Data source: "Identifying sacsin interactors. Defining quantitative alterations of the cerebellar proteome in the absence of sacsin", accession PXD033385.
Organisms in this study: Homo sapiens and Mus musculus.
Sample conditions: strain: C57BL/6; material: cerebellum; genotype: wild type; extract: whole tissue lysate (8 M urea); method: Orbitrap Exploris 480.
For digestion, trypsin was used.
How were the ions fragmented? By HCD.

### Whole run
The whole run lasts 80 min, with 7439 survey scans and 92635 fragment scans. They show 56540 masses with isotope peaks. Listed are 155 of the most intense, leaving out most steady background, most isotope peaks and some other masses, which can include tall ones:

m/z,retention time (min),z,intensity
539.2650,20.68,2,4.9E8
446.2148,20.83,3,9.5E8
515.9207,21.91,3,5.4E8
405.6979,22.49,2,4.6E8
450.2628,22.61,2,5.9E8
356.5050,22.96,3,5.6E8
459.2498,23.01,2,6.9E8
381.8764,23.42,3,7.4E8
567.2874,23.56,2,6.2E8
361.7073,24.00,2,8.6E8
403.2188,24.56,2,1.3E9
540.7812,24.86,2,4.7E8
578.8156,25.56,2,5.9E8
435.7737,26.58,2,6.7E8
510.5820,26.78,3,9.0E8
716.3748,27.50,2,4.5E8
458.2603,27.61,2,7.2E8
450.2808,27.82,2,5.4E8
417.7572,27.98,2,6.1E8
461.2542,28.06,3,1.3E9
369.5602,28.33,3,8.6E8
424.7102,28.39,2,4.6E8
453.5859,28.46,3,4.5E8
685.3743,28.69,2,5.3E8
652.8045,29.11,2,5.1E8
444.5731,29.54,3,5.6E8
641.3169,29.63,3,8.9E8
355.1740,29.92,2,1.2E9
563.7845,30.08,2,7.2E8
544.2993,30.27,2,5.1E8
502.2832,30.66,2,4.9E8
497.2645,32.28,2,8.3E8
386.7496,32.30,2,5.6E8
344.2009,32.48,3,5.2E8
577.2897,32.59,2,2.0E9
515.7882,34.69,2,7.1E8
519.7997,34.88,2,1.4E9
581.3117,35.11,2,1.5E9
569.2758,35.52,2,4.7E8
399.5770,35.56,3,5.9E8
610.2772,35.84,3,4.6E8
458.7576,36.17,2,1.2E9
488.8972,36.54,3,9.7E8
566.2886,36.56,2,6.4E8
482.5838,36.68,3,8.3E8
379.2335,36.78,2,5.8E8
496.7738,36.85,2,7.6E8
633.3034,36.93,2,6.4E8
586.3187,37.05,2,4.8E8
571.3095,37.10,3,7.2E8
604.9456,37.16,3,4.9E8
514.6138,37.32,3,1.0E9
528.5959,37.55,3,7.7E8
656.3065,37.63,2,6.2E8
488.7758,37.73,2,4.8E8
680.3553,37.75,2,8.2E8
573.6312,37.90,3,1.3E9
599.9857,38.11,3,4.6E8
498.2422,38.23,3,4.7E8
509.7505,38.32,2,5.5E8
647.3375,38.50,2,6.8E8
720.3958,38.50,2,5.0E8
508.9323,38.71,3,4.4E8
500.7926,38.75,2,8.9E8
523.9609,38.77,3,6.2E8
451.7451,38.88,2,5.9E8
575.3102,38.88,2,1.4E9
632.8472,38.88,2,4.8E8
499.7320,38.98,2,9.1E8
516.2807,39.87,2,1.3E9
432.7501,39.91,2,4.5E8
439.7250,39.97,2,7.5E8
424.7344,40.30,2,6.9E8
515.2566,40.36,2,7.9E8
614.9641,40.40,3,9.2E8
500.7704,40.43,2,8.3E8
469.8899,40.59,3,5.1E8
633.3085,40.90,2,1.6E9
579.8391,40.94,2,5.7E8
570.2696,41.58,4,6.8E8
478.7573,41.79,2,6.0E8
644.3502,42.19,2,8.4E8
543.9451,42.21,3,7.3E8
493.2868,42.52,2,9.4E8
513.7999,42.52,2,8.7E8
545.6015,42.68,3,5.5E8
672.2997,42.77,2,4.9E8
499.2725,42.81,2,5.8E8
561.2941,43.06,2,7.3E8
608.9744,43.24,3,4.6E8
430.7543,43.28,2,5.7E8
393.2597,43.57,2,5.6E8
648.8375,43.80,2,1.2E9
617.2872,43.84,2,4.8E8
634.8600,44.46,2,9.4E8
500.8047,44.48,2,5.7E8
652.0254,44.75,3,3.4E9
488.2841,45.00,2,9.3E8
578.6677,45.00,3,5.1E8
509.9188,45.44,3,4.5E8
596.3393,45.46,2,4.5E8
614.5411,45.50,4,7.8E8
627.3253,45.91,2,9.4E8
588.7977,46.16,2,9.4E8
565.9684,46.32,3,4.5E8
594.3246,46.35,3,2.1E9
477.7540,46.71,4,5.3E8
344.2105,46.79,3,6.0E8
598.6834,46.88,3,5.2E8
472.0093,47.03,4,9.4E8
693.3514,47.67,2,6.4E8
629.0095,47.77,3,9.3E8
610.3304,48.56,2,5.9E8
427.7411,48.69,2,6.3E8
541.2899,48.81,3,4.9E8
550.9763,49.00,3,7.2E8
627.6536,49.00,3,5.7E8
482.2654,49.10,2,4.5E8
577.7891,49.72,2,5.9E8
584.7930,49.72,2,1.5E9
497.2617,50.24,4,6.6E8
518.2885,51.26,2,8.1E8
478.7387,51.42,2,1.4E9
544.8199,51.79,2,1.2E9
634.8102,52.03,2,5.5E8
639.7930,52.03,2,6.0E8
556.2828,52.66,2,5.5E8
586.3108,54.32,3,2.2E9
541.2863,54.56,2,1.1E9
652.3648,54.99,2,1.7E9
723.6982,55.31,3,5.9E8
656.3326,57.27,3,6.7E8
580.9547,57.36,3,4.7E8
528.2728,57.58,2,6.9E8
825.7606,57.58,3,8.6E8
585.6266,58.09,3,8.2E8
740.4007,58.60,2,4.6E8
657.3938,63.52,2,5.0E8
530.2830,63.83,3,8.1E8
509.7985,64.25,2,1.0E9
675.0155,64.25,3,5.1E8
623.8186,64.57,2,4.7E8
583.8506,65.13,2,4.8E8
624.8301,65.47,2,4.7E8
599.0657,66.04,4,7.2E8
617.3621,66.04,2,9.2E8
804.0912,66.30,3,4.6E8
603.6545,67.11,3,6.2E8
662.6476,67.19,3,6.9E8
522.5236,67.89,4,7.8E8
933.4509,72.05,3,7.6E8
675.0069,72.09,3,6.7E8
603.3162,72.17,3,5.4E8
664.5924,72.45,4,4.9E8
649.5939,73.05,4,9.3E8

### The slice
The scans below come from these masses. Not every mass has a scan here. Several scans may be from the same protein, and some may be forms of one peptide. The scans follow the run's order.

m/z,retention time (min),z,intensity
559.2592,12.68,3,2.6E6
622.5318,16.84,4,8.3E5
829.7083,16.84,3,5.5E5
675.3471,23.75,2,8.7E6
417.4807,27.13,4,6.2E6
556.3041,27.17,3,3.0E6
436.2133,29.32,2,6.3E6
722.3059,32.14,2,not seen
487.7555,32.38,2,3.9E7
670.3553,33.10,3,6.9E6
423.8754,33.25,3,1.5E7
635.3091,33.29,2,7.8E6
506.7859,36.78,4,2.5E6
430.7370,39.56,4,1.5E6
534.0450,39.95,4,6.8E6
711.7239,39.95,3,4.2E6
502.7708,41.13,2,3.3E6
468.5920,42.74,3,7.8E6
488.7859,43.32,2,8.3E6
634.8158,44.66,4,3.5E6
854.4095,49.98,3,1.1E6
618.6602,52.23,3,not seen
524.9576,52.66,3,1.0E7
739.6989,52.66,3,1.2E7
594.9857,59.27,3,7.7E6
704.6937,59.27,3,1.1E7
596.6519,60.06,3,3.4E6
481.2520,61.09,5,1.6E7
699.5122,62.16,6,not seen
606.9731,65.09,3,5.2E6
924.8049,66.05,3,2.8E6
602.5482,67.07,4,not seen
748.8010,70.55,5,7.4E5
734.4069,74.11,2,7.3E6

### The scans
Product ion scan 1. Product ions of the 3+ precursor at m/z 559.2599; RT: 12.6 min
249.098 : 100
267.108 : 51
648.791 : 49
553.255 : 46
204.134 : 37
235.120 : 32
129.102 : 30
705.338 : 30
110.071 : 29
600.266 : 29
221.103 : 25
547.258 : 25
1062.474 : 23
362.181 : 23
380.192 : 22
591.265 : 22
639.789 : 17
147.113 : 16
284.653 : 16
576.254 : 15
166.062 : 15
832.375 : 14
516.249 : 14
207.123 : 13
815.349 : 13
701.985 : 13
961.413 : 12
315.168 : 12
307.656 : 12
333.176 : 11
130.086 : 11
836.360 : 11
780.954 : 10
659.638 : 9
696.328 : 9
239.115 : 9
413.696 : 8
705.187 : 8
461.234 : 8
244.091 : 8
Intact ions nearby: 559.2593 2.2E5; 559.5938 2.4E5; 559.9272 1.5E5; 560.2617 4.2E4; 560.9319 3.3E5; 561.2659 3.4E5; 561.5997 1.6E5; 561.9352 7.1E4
Peptide matches:
- EHIPHTEQQDQEGK - 99%
Annotation: 110.071: immonium H | 129.102: y1-H2O+ | 130.086: y1-NH3+ | 147.113: y1+ | 204.134: y2+ | 207.123: int(PH-CO) | 235.120: int(PH) | 239.115: a2+ | 244.091: int(QD) | 249.098: b2-H2O+ | 267.108: b2+ | 307.656: b5++ | 315.168: y3-H2O+ | 333.176: y3+ | 362.181: b3-H2O+ | 380.192: b3+ | 413.696: b7-H2O++ | 461.234: y4+ | 516.249: y13+++ | 553.255: p-H2O+++ | 576.254: y5+ | 591.265: y10-H2O++ | 600.266: y10++ | 639.789: y11-H2O++ | 648.791: y11++ | 696.328: y12-H2O++ | 705.338: y12++ | 815.349: y7-NH3+ | 832.375: y7+ | 961.413: y8+ | 1062.474: y9+

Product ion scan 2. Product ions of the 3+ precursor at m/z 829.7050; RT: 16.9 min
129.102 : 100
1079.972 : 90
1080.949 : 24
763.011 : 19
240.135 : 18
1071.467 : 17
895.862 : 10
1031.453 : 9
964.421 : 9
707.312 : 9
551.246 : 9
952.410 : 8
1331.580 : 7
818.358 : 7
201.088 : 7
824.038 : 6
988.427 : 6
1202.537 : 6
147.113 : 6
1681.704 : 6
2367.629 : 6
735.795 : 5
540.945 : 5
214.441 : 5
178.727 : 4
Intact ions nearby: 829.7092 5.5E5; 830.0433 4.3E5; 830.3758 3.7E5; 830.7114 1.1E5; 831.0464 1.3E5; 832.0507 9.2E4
Peptide matches:
- AEKPSALNSEEETHEQSTEQDK - 99%
Annotation: 129.102: y1-H2O+ | 147.113: y1+ | 201.088: b2+ | 551.246: y9++ | 707.312: y6+ | 818.358: y7-NH3+ | 824.038: p-NH3+++ | 895.862: y15++ | 952.410: y16++ | 964.421: y8+ | 1031.453: y18++ | 1071.467: y19-NH3++ | 1079.972: y19++ | 1202.537: y10+ | 1331.580: y11+

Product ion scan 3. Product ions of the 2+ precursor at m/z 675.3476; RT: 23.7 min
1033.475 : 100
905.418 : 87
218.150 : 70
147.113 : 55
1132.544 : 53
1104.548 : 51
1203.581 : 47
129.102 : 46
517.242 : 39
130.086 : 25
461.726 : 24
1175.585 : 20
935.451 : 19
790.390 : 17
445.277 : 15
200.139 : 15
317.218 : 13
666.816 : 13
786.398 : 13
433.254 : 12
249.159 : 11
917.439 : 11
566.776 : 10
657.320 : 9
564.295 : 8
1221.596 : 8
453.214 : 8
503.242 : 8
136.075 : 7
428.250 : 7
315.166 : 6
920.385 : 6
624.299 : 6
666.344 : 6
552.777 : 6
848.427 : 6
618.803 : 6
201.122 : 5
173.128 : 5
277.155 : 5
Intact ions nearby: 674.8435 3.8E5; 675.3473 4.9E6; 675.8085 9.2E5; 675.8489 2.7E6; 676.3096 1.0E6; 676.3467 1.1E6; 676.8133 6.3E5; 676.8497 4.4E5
Peptide matches:
- IYRMPEDQVAK - 99%
Annotation: 129.102: y1-H2O+ | 130.086: y1-NH3+ | 136.075: immonium Y | 147.113: y1+ | 200.139: y2-H2O+ | 201.122: y2-NH3+ | 218.150: y2+ | 249.159: a2+ | 277.155: b2+ | 317.218: y3+ | 428.250: y4-NH3+ | 433.254: b3+ | 445.277: y4+ | 453.214: b7++ | 517.242: b8++ | 564.295: b4+ | 566.776: b9++ | 618.803: y10++ | 666.344: p-H2O++ | 786.398: y7+ | 790.390: b6+ | 905.418: b7+ | 917.439: y8+ | 1033.475: b8+ | 1104.548: a9+ | 1132.544: b9+ | 1175.585: a10+ | 1203.581: b10+

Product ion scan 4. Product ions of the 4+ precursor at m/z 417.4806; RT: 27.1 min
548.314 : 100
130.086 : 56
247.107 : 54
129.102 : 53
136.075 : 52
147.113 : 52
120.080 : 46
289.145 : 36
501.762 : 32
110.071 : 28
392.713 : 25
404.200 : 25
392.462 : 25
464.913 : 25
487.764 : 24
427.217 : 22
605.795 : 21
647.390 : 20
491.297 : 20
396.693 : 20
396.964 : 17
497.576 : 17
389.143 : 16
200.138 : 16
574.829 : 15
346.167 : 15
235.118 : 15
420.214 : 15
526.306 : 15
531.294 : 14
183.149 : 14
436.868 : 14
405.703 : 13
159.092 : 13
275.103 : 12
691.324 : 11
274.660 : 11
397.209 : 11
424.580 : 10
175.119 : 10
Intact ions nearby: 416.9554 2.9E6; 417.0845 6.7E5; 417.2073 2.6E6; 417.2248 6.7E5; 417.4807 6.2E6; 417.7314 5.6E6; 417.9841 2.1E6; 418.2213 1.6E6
Peptide matches:
- QYNIPHGPIVGSTRK - 99%
Annotation: 110.071: immonium H | 129.102: y1-H2O+ | 130.086: y1-NH3+ | 136.075: immonium Y | 147.113: y1+ | 235.118: int(PH) | 274.660: y5++ | 275.103: b2-NH3+ | 389.143: b3-NH3+ | 396.693: b7-H2O++ | 405.703: b7++ | 491.297: y4+ | 501.762: b9-H2O++ | 526.306: y10++ | 531.294: y5-NH3+ | 548.314: y5+ | 574.829: y11++ | 647.390: y6+

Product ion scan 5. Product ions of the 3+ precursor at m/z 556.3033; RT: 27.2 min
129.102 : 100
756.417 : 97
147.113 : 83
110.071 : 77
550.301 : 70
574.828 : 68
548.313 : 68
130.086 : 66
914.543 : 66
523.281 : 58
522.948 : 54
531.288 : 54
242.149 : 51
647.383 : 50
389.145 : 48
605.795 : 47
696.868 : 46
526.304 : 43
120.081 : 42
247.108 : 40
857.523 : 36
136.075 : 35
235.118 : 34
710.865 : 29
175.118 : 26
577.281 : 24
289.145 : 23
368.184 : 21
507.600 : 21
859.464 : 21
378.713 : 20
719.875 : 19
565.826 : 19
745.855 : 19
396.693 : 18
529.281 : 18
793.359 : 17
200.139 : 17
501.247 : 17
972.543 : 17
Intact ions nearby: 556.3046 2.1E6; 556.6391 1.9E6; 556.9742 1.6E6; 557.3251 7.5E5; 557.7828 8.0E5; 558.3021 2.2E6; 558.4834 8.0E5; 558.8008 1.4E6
Same neutral mass as scan 4, in a different charge state and at about the same time. Shared peaks include scan 4's y1+, y5+, y6+, y10++ and y11++.
Peptide matches:
- QYNIPHGPIVGSTRK - 99%
Annotation: 110.071: immonium H | 129.102: y1-H2O+ | 130.086: y1-NH3+ | 136.075: immonium Y | 147.113: y1+ | 235.118: int(PH) | 368.184: b6-H2O++ | 389.145: b3-NH3+ | 396.693: b7-H2O++ | 501.247: b4-H2O+ | 526.304: y10++ | 531.288: y5-NH3+ | 548.313: y5+ | 550.301: p-H2O+++ | 565.826: y11-H2O++ | 574.828: y11++ | 647.383: y6+ | 793.359: b7-NH3+ | 857.523: y8+ | 914.543: y9+

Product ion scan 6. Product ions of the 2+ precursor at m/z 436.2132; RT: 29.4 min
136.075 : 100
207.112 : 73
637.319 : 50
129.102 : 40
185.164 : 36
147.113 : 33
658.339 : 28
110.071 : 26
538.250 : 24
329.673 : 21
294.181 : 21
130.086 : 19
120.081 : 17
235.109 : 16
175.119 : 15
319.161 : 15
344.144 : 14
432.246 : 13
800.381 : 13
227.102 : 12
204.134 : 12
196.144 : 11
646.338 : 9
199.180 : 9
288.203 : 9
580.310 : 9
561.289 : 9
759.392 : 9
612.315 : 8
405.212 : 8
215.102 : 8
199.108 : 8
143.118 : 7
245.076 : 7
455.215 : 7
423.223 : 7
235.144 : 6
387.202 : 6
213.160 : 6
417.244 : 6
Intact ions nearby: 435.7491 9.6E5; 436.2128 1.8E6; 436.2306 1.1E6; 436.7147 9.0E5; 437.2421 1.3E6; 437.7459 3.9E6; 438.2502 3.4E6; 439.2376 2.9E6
Peptide matches:
- AYVDEFK - 95%
Annotation: 120.081: immonium F | 129.102: y1-H2O+ | 130.086: y1-NH3+ | 136.075: immonium Y | 147.113: y1+ | 207.112: a2+ | 215.102: int(VD) | 235.109: b2+ | 245.076: int(DE) | 294.181: y2+ | 319.161: y5++ | 344.144: int(VDE) | 405.212: y3-H2O+ | 423.223: y3+ | 538.250: y4+ | 637.319: y5+ | 800.381: y6+

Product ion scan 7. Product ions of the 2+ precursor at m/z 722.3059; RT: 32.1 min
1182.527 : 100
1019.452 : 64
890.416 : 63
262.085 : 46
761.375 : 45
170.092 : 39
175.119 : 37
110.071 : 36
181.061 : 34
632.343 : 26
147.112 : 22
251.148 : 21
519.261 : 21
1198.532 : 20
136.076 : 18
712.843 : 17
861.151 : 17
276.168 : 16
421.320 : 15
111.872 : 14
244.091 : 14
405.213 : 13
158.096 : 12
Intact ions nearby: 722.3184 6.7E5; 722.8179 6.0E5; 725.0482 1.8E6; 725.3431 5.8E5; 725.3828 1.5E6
Peptide matches:
- NM(+15.99)YEEEINETR - 99%
Annotation: 136.076: immonium Y | 175.119: y1+ | 244.091: int(NE) | 262.085: b2+ | 276.168: y2+ | 405.213: y3+ | 519.261: y4+ | 632.343: y5+ | 761.375: y6+ | 890.416: y7+ | 1019.452: y8+ | 1182.527: y9+

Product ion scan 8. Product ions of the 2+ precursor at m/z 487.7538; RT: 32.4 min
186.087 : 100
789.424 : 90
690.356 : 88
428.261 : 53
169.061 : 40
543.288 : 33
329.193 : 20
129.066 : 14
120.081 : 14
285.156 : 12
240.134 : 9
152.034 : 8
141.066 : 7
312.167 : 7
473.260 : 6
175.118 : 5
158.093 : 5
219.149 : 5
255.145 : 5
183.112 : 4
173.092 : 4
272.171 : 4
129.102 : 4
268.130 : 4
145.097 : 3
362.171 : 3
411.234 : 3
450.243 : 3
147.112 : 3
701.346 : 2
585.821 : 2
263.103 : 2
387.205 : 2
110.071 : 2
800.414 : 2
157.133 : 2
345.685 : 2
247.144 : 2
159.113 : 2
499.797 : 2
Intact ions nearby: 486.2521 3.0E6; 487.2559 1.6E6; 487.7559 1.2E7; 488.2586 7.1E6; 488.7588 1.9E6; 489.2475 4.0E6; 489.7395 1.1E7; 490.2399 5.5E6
Peptide matches:
- GQVFDVGPR - 99%
Annotation: 120.081: immonium F | 158.093: a2+ | 169.061: b2-NH3+ | 175.118: y1+ | 186.087: b2+ | 219.149: int(VF-CO) | 247.144: int(VF) | 255.145: y2-NH3+ | 263.103: int(FD) | 268.130: b3-NH3+ | 272.171: y2+ | 285.156: b3+ | 312.167: y3-NH3+ | 329.193: y3+ | 345.685: y6++ | 362.171: int(VFD) | 411.234: y4-NH3+ | 428.261: y4+ | 450.243: y8-H2O++ | 543.288: y5+ | 690.356: y6+ | 789.424: y7+

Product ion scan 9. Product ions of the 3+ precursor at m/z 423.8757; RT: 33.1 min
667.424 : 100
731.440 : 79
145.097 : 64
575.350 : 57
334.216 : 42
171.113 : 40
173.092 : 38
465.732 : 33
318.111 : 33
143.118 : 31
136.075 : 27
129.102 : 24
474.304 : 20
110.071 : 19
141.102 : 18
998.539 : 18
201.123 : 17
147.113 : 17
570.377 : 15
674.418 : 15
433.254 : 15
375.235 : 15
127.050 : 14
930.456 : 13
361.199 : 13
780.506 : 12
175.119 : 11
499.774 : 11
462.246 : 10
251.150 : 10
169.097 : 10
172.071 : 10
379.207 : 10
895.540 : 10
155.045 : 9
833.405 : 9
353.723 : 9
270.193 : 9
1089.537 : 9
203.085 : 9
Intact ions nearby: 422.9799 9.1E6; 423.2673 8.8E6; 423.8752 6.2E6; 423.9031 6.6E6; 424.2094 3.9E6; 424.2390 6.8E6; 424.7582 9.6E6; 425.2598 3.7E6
Peptide matches:
- GNPAPSFHWTR - 90%
Annotation: 110.071: immonium H | 155.045: b2-NH3+ | 172.071: b2+ | 175.119: y1+ | 462.246: y3+ | 465.732: y7++ | 833.405: y6+ | 930.456: y7+

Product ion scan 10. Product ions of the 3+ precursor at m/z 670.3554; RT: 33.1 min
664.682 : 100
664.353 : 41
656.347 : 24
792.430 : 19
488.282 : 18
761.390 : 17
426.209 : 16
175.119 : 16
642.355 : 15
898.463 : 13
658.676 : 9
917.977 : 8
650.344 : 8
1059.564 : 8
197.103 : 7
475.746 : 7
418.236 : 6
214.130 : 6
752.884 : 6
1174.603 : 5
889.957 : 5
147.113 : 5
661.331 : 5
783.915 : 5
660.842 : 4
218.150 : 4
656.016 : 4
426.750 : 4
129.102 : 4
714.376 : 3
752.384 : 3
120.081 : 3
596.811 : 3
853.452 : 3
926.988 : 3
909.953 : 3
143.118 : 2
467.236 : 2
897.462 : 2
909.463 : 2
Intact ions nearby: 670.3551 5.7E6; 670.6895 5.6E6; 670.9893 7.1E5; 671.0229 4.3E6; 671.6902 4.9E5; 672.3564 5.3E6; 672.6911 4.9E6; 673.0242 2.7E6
Peptide matches:
- GRPDRPRDLELTDLAER - 99%
Annotation: 175.119: y1+ | 197.103: b2-NH3+ | 214.130: b2+ | 418.236: b7++ | 426.209: b4+ | 467.236: b8-NH3++ | 475.746: b8++ | 488.282: y4+ | 596.811: b10++ | 664.353: p-H2O+++ | 664.682: p-NH3+++ | 714.376: y12++ | 752.384: b13-H2O++ | 752.884: b13-NH3++ | 761.390: b13++ | 783.915: y13-NH3++ | 792.430: y13++ | 853.452: b15++ | 889.957: y15-NH3++ | 898.463: y15++ | 909.463: b16-NH3++ | 917.977: b16++ | 1059.564: y9+ | 1174.603: y10+

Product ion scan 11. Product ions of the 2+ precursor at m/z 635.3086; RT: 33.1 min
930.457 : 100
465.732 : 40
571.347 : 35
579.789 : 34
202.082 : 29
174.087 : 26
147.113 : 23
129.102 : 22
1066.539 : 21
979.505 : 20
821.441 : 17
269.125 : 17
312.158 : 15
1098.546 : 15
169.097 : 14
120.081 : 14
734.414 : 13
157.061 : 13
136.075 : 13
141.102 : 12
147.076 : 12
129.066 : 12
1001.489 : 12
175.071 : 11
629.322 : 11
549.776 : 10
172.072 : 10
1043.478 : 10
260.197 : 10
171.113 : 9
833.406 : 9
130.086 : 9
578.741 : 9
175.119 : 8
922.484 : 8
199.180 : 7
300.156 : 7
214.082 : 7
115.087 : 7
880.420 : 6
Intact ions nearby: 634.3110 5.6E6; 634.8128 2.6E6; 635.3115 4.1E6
The same neutral mass as scan 9, at another charge and at about the same time. The peaks in common include that scan's b2+, y1+, y6+, y7+ and y7++.
Peptide matches:
- GNPAPSFHWTR - 99%
Annotation: 120.081: immonium F | 172.072: b2+ | 175.119: y1+ | 269.125: b3+ | 465.732: y7++ | 549.776: y9++ | 833.406: y6+ | 930.457: y7+ | 1001.489: y8+ | 1098.546: y9+

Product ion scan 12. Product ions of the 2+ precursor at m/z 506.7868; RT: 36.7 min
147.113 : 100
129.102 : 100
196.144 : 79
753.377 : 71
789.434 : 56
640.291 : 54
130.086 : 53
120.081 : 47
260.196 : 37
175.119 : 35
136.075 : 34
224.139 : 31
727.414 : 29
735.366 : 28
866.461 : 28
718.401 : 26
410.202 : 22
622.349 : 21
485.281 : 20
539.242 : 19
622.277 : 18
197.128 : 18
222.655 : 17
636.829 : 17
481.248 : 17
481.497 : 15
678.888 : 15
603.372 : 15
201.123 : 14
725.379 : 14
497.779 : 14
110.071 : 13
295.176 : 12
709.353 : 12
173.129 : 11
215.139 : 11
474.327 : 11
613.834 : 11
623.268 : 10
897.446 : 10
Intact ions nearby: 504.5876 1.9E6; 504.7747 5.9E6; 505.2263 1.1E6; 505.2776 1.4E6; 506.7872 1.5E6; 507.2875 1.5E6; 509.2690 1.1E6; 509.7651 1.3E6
Peptide matches: no reliable match

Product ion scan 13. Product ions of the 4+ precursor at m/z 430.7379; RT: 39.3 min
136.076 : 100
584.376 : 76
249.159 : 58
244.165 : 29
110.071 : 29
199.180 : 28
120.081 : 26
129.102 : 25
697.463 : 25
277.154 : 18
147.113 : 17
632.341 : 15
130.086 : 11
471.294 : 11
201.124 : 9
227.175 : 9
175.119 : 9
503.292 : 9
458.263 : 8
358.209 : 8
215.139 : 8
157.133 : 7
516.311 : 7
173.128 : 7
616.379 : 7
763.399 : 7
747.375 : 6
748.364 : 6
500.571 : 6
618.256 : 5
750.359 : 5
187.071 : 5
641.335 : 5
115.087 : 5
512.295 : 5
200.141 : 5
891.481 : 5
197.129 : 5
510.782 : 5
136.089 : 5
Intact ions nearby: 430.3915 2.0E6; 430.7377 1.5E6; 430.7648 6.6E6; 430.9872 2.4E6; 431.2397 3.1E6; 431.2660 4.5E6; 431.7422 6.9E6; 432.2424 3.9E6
Peptide matches:
- KISEIEDAAFLAREK - 90%
Annotation: 120.081: immonium F | 129.102: y1-H2O+ | 130.086: y1-NH3+ | 147.113: y1+ | 458.263: b4+ | 503.292: y4+ | 510.782: y9++ | 616.379: y5+

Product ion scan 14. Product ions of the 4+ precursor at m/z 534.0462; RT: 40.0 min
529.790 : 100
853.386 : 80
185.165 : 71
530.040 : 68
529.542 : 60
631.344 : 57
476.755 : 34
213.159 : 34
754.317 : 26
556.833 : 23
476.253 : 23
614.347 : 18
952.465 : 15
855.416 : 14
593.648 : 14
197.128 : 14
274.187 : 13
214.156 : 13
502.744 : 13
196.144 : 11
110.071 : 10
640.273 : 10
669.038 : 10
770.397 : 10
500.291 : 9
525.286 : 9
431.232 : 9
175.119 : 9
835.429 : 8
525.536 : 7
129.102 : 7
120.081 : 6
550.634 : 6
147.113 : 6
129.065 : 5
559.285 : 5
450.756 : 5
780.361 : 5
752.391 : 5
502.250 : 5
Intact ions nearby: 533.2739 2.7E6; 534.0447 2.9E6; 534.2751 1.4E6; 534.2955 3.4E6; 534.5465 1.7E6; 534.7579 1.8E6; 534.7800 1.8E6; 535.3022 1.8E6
Peptide matches:
- QILEREHDLVLPMREVR - 99%
Annotation: 110.071: immonium H | 175.119: y1+ | 185.165: int(LV-CO) | 213.159: int(LV) | 214.156: a2+ | 274.187: y2+ | 450.756: y7++ | 500.291: y8++ | 502.250: b8-H2O++ | 502.744: b8-NH3++ | 529.542: p-H2O++++ | 529.790: p-NH3++++ | 530.040: p-NH3++++ 13C | 550.634: y13+++ | 556.833: y9++ | 559.285: b9-NH3++ | 593.648: y14+++ | 614.347: y10++ | 631.344: y15+++ | 669.038: y16+++ | 752.391: b6-NH3+ | 770.397: y6-NH3+

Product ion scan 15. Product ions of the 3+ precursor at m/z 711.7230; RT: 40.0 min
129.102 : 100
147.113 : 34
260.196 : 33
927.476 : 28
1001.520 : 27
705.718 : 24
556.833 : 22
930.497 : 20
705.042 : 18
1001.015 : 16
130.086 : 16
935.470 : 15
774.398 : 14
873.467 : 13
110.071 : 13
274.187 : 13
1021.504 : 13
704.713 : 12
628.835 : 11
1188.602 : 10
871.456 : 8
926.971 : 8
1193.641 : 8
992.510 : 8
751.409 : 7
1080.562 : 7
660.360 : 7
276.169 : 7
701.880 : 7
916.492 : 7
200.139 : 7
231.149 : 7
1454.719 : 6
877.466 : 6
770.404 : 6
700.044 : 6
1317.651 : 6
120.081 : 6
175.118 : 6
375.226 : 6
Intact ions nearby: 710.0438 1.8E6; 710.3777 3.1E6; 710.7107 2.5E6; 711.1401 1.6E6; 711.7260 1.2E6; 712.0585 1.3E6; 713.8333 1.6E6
Same neutral mass as scan 14, in a different charge state and at about the same time. The peaks in common include that scan's y1+, y2+ and y9++.
Peptide matches:
- QILEREHDLVLPMREVR - 60%
- something unlisted - 40%
Annotation: 110.071: immonium H | 175.118: y1+ | 274.187: y2+ | 556.833: y9++ | 705.718: p-H2O+++ | 751.409: b6-H2O+ | 930.497: b15++ | 1021.504: b8+

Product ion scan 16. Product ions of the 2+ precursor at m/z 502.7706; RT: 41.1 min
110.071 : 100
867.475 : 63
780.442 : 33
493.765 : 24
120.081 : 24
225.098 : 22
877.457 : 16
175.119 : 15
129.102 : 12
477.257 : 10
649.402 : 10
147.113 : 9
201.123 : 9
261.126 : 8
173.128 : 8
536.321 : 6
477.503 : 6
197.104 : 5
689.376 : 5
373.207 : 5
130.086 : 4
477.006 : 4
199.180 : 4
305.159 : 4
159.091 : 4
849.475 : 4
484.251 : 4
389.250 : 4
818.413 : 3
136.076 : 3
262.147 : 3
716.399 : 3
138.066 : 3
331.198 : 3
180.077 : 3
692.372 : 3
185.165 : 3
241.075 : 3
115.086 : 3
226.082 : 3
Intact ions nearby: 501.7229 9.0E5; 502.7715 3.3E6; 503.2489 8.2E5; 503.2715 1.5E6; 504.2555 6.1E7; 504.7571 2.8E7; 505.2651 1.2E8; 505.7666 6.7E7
Peptide matches:
- HSMLTIFR - 99%
Annotation: 110.071: immonium H | 120.081: immonium F | 175.119: y1+ | 197.104: a2+ | 225.098: b2+ | 305.159: y2-NH3+ | 493.765: p-H2O++ | 536.321: y4+ | 649.402: y5+ | 780.442: y6+ | 867.475: y7+

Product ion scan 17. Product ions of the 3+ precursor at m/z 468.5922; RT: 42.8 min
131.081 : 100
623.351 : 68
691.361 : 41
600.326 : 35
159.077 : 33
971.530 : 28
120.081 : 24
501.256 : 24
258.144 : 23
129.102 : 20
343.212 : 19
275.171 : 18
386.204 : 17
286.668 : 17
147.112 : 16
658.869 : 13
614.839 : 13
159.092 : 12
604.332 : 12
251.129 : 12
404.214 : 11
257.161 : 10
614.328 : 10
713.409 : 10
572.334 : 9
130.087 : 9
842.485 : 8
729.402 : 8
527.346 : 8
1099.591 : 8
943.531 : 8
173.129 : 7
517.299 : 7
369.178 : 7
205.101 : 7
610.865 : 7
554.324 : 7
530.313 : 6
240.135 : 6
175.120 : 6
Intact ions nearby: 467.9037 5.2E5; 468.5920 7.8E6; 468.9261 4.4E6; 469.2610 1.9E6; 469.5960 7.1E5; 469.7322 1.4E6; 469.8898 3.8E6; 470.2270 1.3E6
Peptide matches:
- SAWRVISSIEQK - 99%
Annotation: 129.102: y1-H2O+ | 130.087: y1-NH3+ | 131.081: a2+ | 147.112: y1+ | 159.077: b2+ | 159.092: immonium W | 251.129: b4++ | 257.161: y2-H2O+ | 258.144: y2-NH3+ | 275.171: y2+ | 386.204: y3-H2O+ | 404.214: y3+ | 501.256: b4+ | 517.299: y4+ | 530.313: y9++ | 572.334: a5+ | 600.326: b5+ | 604.332: y5+ | 614.839: y10-NH3++ | 623.351: y10++ | 658.869: y11++ | 691.361: y6+ | 713.409: b6+

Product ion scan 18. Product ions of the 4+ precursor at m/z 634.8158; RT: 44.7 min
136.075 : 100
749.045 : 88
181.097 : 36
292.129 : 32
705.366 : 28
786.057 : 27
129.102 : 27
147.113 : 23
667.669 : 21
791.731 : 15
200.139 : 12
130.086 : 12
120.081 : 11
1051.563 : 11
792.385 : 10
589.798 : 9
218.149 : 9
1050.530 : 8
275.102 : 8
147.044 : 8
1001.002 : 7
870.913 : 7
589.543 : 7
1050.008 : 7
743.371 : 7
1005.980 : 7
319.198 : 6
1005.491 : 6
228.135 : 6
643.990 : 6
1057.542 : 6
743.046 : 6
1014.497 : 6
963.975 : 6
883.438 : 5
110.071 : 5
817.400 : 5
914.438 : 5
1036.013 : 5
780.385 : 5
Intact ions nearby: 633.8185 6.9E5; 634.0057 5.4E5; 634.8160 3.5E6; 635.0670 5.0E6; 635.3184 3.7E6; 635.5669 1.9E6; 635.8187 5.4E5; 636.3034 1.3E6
Peptide matches:
- YQMLAFVHRLPC(+57.02)REDDSVTAK - 90%
Annotation: 110.071: immonium H | 120.081: immonium F | 129.102: y1-H2O+ | 130.086: y1-NH3+ | 136.075: immonium Y | 147.113: y1+ | 200.139: y2-H2O+ | 218.149: y2+ | 275.102: b2-NH3+ | 292.129: b2+ | 319.198: y3+ | 643.990: y16+++ | 667.669: y17+++ | 705.366: y18+++ | 749.045: y19+++ | 791.731: y20+++ | 883.438: y15-NH3++ | 1001.002: y17++ | 1057.542: y18++

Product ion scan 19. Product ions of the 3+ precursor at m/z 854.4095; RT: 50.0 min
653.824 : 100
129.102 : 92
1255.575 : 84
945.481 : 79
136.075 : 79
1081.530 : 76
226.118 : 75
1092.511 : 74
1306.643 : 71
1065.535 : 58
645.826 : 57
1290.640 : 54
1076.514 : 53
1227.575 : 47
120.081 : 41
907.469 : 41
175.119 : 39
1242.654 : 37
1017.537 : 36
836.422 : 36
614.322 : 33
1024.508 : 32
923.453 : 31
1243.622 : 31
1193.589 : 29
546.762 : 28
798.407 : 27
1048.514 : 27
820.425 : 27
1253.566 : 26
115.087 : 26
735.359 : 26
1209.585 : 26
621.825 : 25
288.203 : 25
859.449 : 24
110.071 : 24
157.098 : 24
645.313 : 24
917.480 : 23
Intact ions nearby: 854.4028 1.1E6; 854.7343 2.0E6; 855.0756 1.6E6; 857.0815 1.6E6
Peptide matches:
- GVAERTPSFM(+15.99)YPQGTSSSQM(+15.99)VLR - 99%
Annotation: 120.081: immonium F | 129.102: a2+ | 136.075: immonium Y | 157.098: b2+ | 175.119: y1+ | 226.118: int(PQ) | 288.203: y2+ | 546.762: b10++ | 614.322: b6+ | 621.825: y12-CH4SO++ | 645.313: y12-NH3++ | 653.824: y12++ | 735.359: y13++ | 798.407: b8+ | 836.422: y7+ | 917.480: a9+ | 923.453: y8+ | 945.481: b9+ | 1017.537: y10-CH4SO+ | 1024.508: y9+ | 1081.530: y10+ | 1092.511: b10+ | 1209.585: y11+ | 1227.575: a11+ | 1255.575: b11+ | 1306.643: y12+

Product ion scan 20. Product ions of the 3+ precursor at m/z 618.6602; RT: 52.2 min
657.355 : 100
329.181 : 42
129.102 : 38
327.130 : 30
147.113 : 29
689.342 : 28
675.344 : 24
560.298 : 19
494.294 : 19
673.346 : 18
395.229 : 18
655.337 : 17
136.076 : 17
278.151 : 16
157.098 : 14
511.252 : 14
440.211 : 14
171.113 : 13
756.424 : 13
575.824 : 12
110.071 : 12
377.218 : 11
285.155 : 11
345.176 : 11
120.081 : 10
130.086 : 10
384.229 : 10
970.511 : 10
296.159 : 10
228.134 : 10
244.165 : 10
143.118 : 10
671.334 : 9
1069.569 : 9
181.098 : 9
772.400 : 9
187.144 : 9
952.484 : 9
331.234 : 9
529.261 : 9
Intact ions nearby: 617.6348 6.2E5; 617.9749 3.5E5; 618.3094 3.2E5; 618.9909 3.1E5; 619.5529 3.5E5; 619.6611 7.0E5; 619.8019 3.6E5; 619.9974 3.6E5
Peptide matches:
- VGINN(+0.98)RPPTVM(+15.99)PGGDLAK isolated at M+1 - 35%
- VGIN(+0.98)NRPPTVM(+15.99)PGGDLAK isolated at M+1 - 20%
- VGINNRPPTVM(+15.99)PGGDLAK isolated at M+2 - 20%
- something unlisted - 25%
Annotation for the first candidate: 129.102: a2+ | 130.086: y1-NH3+ | 147.113: y1+ | 157.098: b2+ | 278.151: int(PPT-H2O) | 285.155: int(GIN) | 296.159: int(PPT) | 327.130: int(PGGD) | 329.181: y7++ | 331.234: y3+ | 384.229: b4+ | 395.229: int(PPTV) | 440.211: int(PGGDL) | 511.252: int(PGGDLA) | 560.298: y6+ | 657.355: y7+

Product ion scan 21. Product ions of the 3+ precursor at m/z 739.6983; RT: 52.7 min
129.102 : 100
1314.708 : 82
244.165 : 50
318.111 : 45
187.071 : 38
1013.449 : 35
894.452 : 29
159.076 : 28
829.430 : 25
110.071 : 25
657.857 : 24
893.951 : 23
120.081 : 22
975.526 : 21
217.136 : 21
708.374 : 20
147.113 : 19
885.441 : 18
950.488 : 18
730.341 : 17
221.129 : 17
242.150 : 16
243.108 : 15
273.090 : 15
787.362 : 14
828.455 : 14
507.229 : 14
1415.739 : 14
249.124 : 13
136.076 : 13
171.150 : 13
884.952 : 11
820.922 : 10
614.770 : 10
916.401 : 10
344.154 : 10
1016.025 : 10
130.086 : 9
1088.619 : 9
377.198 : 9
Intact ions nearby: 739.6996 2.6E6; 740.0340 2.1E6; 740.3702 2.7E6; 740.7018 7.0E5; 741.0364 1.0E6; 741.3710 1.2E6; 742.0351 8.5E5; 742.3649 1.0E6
Peptide matches:
- DAMLENQTPELFQDVNKPK - 99%
Annotation: 120.081: immonium F | 129.102: y1-H2O+ | 130.086: y1-NH3+ | 147.113: y1+ | 159.076: a2+ | 187.071: b2+ | 243.108: int(NQ) | 244.165: y2+ | 318.111: b3+ | 344.154: int(NQT) | 657.857: y11++ | 708.374: y12++ | 730.341: int(PELFQD) | 820.922: y14-NH3++ | 828.455: y7+ | 829.430: y14++ | 884.952: y15-H2O++ | 885.441: y15-NH3++ | 893.951: y15++ | 894.452: y15++ 13C | 950.488: y16++ | 975.526: y8+ | 1016.025: y17++ | 1088.619: y9+ | 1314.708: y11+ | 1415.739: y12+

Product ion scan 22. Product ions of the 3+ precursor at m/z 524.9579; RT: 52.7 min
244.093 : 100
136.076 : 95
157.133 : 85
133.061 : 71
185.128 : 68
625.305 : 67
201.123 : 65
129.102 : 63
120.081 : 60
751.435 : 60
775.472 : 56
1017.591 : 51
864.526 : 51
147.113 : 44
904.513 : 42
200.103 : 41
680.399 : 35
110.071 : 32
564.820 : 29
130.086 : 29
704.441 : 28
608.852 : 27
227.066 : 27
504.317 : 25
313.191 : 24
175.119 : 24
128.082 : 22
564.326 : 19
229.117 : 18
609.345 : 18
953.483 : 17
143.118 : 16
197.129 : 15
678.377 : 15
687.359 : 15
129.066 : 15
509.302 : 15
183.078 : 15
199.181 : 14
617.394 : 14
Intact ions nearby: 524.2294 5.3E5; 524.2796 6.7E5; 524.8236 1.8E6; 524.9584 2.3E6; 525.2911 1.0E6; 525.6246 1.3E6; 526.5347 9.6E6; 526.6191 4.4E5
Peptide matches:
- DQIAQLEASLSAAKK - 99%
Annotation: 129.102: y1-H2O+ | 130.086: y1-NH3+ | 147.113: y1+ | 227.066: b2-NH3+ | 244.093: b2+ | 504.317: y5+ | 509.302: y10++ | 564.326: y11-H2O++ | 564.820: y11-NH3++ | 608.852: y12++ | 617.394: y6+ | 704.441: y7+ | 775.472: y8+ | 904.513: y9+ | 1017.591: y10+

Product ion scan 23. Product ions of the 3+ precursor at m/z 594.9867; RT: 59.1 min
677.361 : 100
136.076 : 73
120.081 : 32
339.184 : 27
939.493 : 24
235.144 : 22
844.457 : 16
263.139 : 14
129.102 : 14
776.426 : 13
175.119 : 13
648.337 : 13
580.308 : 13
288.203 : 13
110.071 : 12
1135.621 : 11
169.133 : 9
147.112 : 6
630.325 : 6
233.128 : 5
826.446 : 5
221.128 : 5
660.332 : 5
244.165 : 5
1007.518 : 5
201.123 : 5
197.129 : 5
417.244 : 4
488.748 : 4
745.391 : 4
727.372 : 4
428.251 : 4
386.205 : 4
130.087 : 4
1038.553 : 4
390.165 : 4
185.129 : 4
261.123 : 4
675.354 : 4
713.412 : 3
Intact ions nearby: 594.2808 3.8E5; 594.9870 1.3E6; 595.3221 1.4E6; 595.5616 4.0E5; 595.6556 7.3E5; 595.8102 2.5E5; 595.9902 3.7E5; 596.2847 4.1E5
Peptide matches:
- YVVGQTPVYVPYEIR - 99%
Annotation: 136.076: immonium Y | 169.133: int(PV-CO) | 175.119: y1+ | 197.129: int(PV) | 233.128: int(PY-CO) | 235.144: a2+ | 261.123: int(PY) | 263.139: b2+ | 288.203: y2+ | 339.184: y5++ | 386.205: int(VGQT) | 390.165: int(PYE) | 417.244: y3+ | 580.308: y4+ | 630.325: b6-H2O+ | 648.337: b6+ | 660.332: y5-NH3+ | 677.361: y5+ | 727.372: b7-H2O+ | 745.391: b7+ | 776.426: y6+ | 826.446: b8-H2O+ | 844.457: b8+ | 939.493: y7+ | 1007.518: b9+ | 1038.553: y8+ | 1135.621: y9+

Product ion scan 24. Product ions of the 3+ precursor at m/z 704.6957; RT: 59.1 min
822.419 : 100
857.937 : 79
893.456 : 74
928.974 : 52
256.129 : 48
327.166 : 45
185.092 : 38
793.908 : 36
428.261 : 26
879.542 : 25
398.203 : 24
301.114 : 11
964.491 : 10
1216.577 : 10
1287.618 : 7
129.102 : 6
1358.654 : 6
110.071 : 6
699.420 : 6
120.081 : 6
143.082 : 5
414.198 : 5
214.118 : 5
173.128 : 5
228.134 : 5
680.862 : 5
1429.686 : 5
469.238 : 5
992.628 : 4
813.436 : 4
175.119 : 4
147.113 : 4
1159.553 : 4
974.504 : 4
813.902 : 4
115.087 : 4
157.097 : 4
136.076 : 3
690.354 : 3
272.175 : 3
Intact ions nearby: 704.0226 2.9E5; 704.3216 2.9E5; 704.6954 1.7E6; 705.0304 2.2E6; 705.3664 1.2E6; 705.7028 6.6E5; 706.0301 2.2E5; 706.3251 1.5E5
Relative to scan 8, the neutral mass is about 1137.57 Da heavier. The peaks in common include that scan's y1+, y2+, y4+ and y6+.
Peptide matches:
- (+42.01)-AAAAAAGPEMVRGQVFDVGPR - 99%
Annotation: 115.087: int(AA-CO) | 120.081: immonium F | 143.082: int(AA) | 157.097: a2+ | 175.119: y1+ | 185.092: b2+ | 214.118: int(AAA) | 228.134: a3+ | 256.129: b3+ | 272.175: y2+ | 327.166: b4+ | 398.203: b5+ | 428.261: y4+ | 469.238: b6+ | 680.862: y12++ | 690.354: y6+ | 793.908: y14++ | 813.902: y15-NH3++ | 822.419: y15++ | 857.937: y16++ | 893.456: y17++ | 928.974: y18++ | 964.491: y19++ | 974.504: y9+
Probably mixed in: DGQILPVPNVVVR [z=2] - 301.114: b3+ | 414.198: b4+ | 879.542: y8+ | 992.628: y9+

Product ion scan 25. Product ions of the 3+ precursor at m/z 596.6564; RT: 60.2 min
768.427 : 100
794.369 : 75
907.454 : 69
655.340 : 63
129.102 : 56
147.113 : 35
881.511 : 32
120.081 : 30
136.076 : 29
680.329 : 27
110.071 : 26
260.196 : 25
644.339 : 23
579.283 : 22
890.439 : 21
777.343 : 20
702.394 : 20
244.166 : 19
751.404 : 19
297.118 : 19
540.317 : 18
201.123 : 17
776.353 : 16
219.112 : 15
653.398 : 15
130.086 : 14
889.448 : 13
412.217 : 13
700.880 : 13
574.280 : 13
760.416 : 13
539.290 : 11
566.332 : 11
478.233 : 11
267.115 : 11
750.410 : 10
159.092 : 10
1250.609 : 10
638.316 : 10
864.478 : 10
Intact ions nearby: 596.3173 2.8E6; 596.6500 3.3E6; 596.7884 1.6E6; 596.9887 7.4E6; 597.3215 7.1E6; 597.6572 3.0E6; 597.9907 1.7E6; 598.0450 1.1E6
Peptide matches:
- DLKPSNLLLNTTCDLK - 50%
- DLKPSNLLINTTCDLK - 50%
Annotation for the first candidate: 129.102: y1-H2O+ | 130.086: y1-NH3+ | 147.113: y1+ | 201.123: a2+ | 260.196: y2+ | 412.217: int(PSNL) | 478.233: y4+ | 579.283: y5+ | 638.316: b6-NH3+ | 655.340: b6+ | 680.329: y6+ | 750.410: b7-H2O+ | 751.404: b7-NH3+ | 768.427: b7+ | 776.353: y7-H2O+ | 777.343: y7-NH3+ | 794.369: y7+ | 864.478: b8-NH3+ | 881.511: b8+ | 889.448: y8-H2O+ | 890.439: y8-NH3+ | 907.454: y8+

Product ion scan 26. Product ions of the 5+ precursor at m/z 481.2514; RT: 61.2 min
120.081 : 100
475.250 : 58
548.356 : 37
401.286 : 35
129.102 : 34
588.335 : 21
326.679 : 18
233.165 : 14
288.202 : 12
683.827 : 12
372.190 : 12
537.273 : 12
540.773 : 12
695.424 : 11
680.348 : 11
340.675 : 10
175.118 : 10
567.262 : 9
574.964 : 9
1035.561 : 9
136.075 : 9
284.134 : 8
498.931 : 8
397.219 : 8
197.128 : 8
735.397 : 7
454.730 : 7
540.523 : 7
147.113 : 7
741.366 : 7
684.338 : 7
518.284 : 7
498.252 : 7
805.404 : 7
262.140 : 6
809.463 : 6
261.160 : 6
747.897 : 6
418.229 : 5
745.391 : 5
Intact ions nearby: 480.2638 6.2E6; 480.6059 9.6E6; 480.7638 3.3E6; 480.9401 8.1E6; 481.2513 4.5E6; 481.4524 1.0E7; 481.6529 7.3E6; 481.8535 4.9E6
Peptide matches: no reliable match
Part of the spectrum fits: IKYPENFFLLR [z=3] - 175.118: y1+ | 288.202: y2+ | 401.286: y3+ | 548.356: y4+ | 695.424: y5+ | 745.391: b6+ | 809.463: y6+ | 1035.561: y8+

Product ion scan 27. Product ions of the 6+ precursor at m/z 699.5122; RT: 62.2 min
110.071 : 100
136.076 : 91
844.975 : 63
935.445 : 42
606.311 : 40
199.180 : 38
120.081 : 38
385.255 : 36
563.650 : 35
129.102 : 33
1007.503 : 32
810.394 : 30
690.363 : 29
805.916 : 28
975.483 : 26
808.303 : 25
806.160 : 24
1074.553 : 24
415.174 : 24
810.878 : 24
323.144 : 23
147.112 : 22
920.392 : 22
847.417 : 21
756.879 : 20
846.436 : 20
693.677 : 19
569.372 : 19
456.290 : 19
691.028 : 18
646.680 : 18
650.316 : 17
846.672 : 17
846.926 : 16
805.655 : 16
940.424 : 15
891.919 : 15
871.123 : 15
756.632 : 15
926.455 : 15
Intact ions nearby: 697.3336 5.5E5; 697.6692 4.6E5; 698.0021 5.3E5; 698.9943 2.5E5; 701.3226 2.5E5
Peptide matches:
- NYHMYVYPVHWQFNELDQHPADRILTHSELAPLR isolated at M+2 - 40%
- NYHMYVYPVHWQFN(+0.98)ELDQHPADRILTHSELAPLR isolated at M+1 - 10%
- something unlisted - 50%
Annotation for the first candidate: 110.071: immonium H | 120.081: immonium F | 136.076: immonium Y | 385.255: y3+ | 415.174: b3+ | 456.290: y4+ | 563.650: y15+++ | 569.372: y5+ | 690.363: y18+++ | 844.975: y15++ | 940.424: b14++

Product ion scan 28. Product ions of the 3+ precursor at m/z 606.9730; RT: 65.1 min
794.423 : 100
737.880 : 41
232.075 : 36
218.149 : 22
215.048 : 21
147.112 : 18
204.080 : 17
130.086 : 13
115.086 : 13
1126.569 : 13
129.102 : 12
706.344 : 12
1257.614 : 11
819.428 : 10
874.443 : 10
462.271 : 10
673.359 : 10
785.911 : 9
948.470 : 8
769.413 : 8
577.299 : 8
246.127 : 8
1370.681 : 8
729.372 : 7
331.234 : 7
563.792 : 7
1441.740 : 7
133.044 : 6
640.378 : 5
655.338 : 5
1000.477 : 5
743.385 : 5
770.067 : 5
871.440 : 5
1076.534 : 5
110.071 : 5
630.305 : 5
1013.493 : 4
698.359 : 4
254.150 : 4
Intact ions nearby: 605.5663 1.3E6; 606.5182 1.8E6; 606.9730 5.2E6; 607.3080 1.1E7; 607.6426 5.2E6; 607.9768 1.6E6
Peptide matches:
- AC(+57.02)LERIQELEDMLAK - 99%
Annotation: 129.102: y1-H2O+ | 130.086: y1-NH3+ | 133.044: immonium C(cam) | 147.112: y1+ | 204.080: a2+ | 218.149: y2+ | 232.075: b2+ | 331.234: y3+ | 462.271: y4+ | 577.299: y5+ | 630.305: b5+ | 673.359: y11++ | 706.344: y6+ | 729.372: y12-NH3++ | 737.880: y12++ | 743.385: b6+ | 785.911: y13-NH3++ | 794.423: y13++ | 819.428: y7+ | 871.440: b7+ | 874.443: y14++ | 948.470: y8+ | 1000.477: b8+ | 1076.534: y9+

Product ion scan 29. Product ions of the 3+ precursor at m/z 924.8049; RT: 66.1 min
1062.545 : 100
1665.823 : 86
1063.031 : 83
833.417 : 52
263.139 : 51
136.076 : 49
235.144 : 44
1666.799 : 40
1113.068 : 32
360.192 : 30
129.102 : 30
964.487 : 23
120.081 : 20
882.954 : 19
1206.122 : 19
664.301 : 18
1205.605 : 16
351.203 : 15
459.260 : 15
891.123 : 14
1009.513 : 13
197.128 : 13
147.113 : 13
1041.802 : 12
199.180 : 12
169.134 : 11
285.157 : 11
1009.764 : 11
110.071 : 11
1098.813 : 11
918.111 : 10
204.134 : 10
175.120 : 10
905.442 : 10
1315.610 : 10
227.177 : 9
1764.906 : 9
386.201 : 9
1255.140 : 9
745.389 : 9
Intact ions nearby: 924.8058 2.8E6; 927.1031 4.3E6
Peptide matches:
- YVVGQTPVYVPYEIRVQAENDFGK isolated at M+1 - 90%
Annotation: 120.081: immonium F | 129.102: y1-H2O+ | 136.076: immonium Y | 147.113: y1+ | 169.134: int(PV-CO) | 197.128: int(PV) | 204.134: y2+ | 235.144: a2+ | 263.139: b2+ | 285.157: int(VGQ) | 351.203: y3+ | 360.192: int(PVY) | 386.201: int(VGQT) | 459.260: int(PVYV) | 745.389: b7+ | 833.417: y14++ | 964.487: y16++ | 1062.545: y18++ | 1113.068: y19++ | 1205.605: y21++ | 1255.140: y22++ | 1665.823: y14+

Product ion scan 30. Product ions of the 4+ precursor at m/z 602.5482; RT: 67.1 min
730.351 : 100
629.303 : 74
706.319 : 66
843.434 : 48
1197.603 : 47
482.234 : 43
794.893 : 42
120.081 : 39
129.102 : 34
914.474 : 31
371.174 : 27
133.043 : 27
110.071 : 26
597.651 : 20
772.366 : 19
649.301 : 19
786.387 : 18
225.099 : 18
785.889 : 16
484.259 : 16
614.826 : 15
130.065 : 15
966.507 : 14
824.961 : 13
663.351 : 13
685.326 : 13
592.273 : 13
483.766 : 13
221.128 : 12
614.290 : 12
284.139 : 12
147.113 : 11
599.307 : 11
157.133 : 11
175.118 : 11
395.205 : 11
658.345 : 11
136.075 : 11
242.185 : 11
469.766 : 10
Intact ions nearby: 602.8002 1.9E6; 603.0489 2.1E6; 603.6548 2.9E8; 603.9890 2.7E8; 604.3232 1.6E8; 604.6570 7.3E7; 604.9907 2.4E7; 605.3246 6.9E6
Peptide matches:
- HSMLTIFREISTDGLGGGDC(+57.02)LK - 90%
Annotation: 110.071: immonium H | 120.081: immonium F | 129.102: y1-H2O+ | 133.043: immonium C(cam) | 147.113: y1+ | 225.099: b2+ | 242.185: y2-H2O+ | 592.273: y5+ | 614.826: b10++ | 649.301: y6+ | 658.345: b11++ | 706.319: y7+ | 785.889: b14-H2O++ | 786.387: b14-NH3++ | 794.893: b14++

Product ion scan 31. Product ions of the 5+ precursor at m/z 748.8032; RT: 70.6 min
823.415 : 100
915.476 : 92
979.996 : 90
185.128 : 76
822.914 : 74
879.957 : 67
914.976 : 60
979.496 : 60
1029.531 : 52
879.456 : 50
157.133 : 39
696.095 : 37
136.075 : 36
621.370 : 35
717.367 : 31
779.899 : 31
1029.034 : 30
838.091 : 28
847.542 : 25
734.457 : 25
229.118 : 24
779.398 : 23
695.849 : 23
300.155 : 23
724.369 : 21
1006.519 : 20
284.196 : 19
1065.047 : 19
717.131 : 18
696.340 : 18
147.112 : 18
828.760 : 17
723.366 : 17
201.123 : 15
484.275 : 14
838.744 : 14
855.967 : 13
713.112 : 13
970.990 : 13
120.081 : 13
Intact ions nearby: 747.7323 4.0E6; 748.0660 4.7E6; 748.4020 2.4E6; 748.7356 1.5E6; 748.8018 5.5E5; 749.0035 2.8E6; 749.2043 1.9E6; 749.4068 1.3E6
Peptide matches:
- FRVRQPNLETINLEWDHPEHPNGILIGYILR - 60%
- something unlisted - 40%
Annotation: 120.081: immonium F | 136.075: immonium Y | 621.370: y5+ | 734.457: y6+ | 838.091: b20+++ | 847.542: y7+ | 855.967: b14++ | 1006.519: b16++

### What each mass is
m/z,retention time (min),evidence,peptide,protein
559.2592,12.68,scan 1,EHIPHTEQQDQEGK,Sparcl1
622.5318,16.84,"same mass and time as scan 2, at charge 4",AEKPSALNSEEETHEQSTEQDK,Sparcl1
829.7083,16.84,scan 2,AEKPSALNSEEETHEQSTEQDK,Sparcl1
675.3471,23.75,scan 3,IYRMPEDQVAK,Nfasc
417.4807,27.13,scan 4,QYNIPHGPIVGSTRK,Emd
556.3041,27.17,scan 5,QYNIPHGPIVGSTRK,Emd
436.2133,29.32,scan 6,AYVDEFK,Rnpep
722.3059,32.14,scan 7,NM(+15.99)YEEEINETR,Lmnb1
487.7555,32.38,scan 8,GQVFDVGPR,Mapk1
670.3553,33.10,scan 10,GRPDRPRDLELTDLAER,Nfasc
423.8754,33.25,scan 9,GNPAPSFHWTR,Nfasc
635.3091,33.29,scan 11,GNPAPSFHWTR,Nfasc
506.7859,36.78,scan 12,no label,-
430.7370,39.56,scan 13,KISEIEDAAFLAREK,Erlin2
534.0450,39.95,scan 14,QILEREHDLVLPMREVR,Fasn
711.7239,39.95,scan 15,QILEREHDLVLPMREVR (uncertain),"Fasn, if the peptide is right"
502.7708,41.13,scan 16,HSMLTIFR,Agpat1
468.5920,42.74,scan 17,SAWRVISSIEQK,Ywhaq
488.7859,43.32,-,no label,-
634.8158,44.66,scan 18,YQMLAFVHRLPC(+57.02)REDDSVTAK,Git2
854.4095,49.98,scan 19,GVAERTPSFM(+15.99)YPQGTSSSQM(+15.99)VLR,Nfasc
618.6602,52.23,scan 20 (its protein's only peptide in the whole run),VGINN(+0.98)RPPTVM(+15.99)PGGDLAK isolated at M+1 (only a guess),"TUBAL3, if the peptide is right (rests on one peptide)"
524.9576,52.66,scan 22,DQIAQLEASLSAAKK,Lmnb1
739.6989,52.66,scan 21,DAMLENQTPELFQDVNKPK,Fasn
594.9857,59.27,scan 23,YVVGQTPVYVPYEIR,Nfasc
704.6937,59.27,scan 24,(+42.01)-AAAAAAGPEMVRGQVFDVGPR,Mapk1
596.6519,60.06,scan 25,DLKPSNLLLNTTCDLK (I or L uncertain),Mapk1 (or a close relative)
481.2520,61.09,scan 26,no label,-
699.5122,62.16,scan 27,NYHMYVYPVHWQFNELDQHPADRILTHSELAPLR isolated at M+2 (only a guess),"Sparcl1, if the peptide is right"
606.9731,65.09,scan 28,AC(+57.02)LERIQELEDMLAK,Lmnb1
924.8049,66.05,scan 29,YVVGQTPVYVPYEIRVQAENDFGK isolated at M+1,Nfasc
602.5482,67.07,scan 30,HSMLTIFREISTDGLGGGDC(+57.02)LK,Agpat1
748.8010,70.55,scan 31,FRVRQPNLETINLEWDHPEHPNGILIGYILR (uncertain),"Nfasc, if the peptide is right"
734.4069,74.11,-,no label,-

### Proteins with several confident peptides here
- Scans 1 and 2: 2 peptides of SPARC-like protein 1 (Sparcl1, P70663). These scans cover residues 62-83 and 285-298 of its 650 residues. Scan 27 may belong here too.
- Scans 3, 9, 10, 11, 19, 23 and 29: 6 peptides of Neurofascin (Nfasc, Q810U3). These scans cover residues 67-77, 238-260, 524-534, 626-642 and 786-809 of its 1240 residues. Scan 31 may belong here too.
- Scans 7, 22 and 28: 3 peptides of Lamin-B1 (Lmnb1, P14733). These scans cover residues 169-183, 211-221 and 317-331 of its 588 residues.
- Scans 8, 24 and 25: 3 peptides of Mitogen-activated protein kinase 1 (Mapk1, P63085). These scans cover residues 2-22 and 147-162 of its 358 residues. 1 of the peptides could also come from a close relative.
- Scans 14 and 21: 2 peptides of Fatty acid synthase (Fasn, P19096). These scans cover residues 1970-1988 and 2158-2174 of its 2504 residues. Scan 15 may belong here too.
- Scans 16 and 30: 2 peptides of 1-acyl-sn-glycerol-3-phosphate acyltransferase alpha (Agpat1, O35083). These scans cover residues 254-275 of its 285 residues.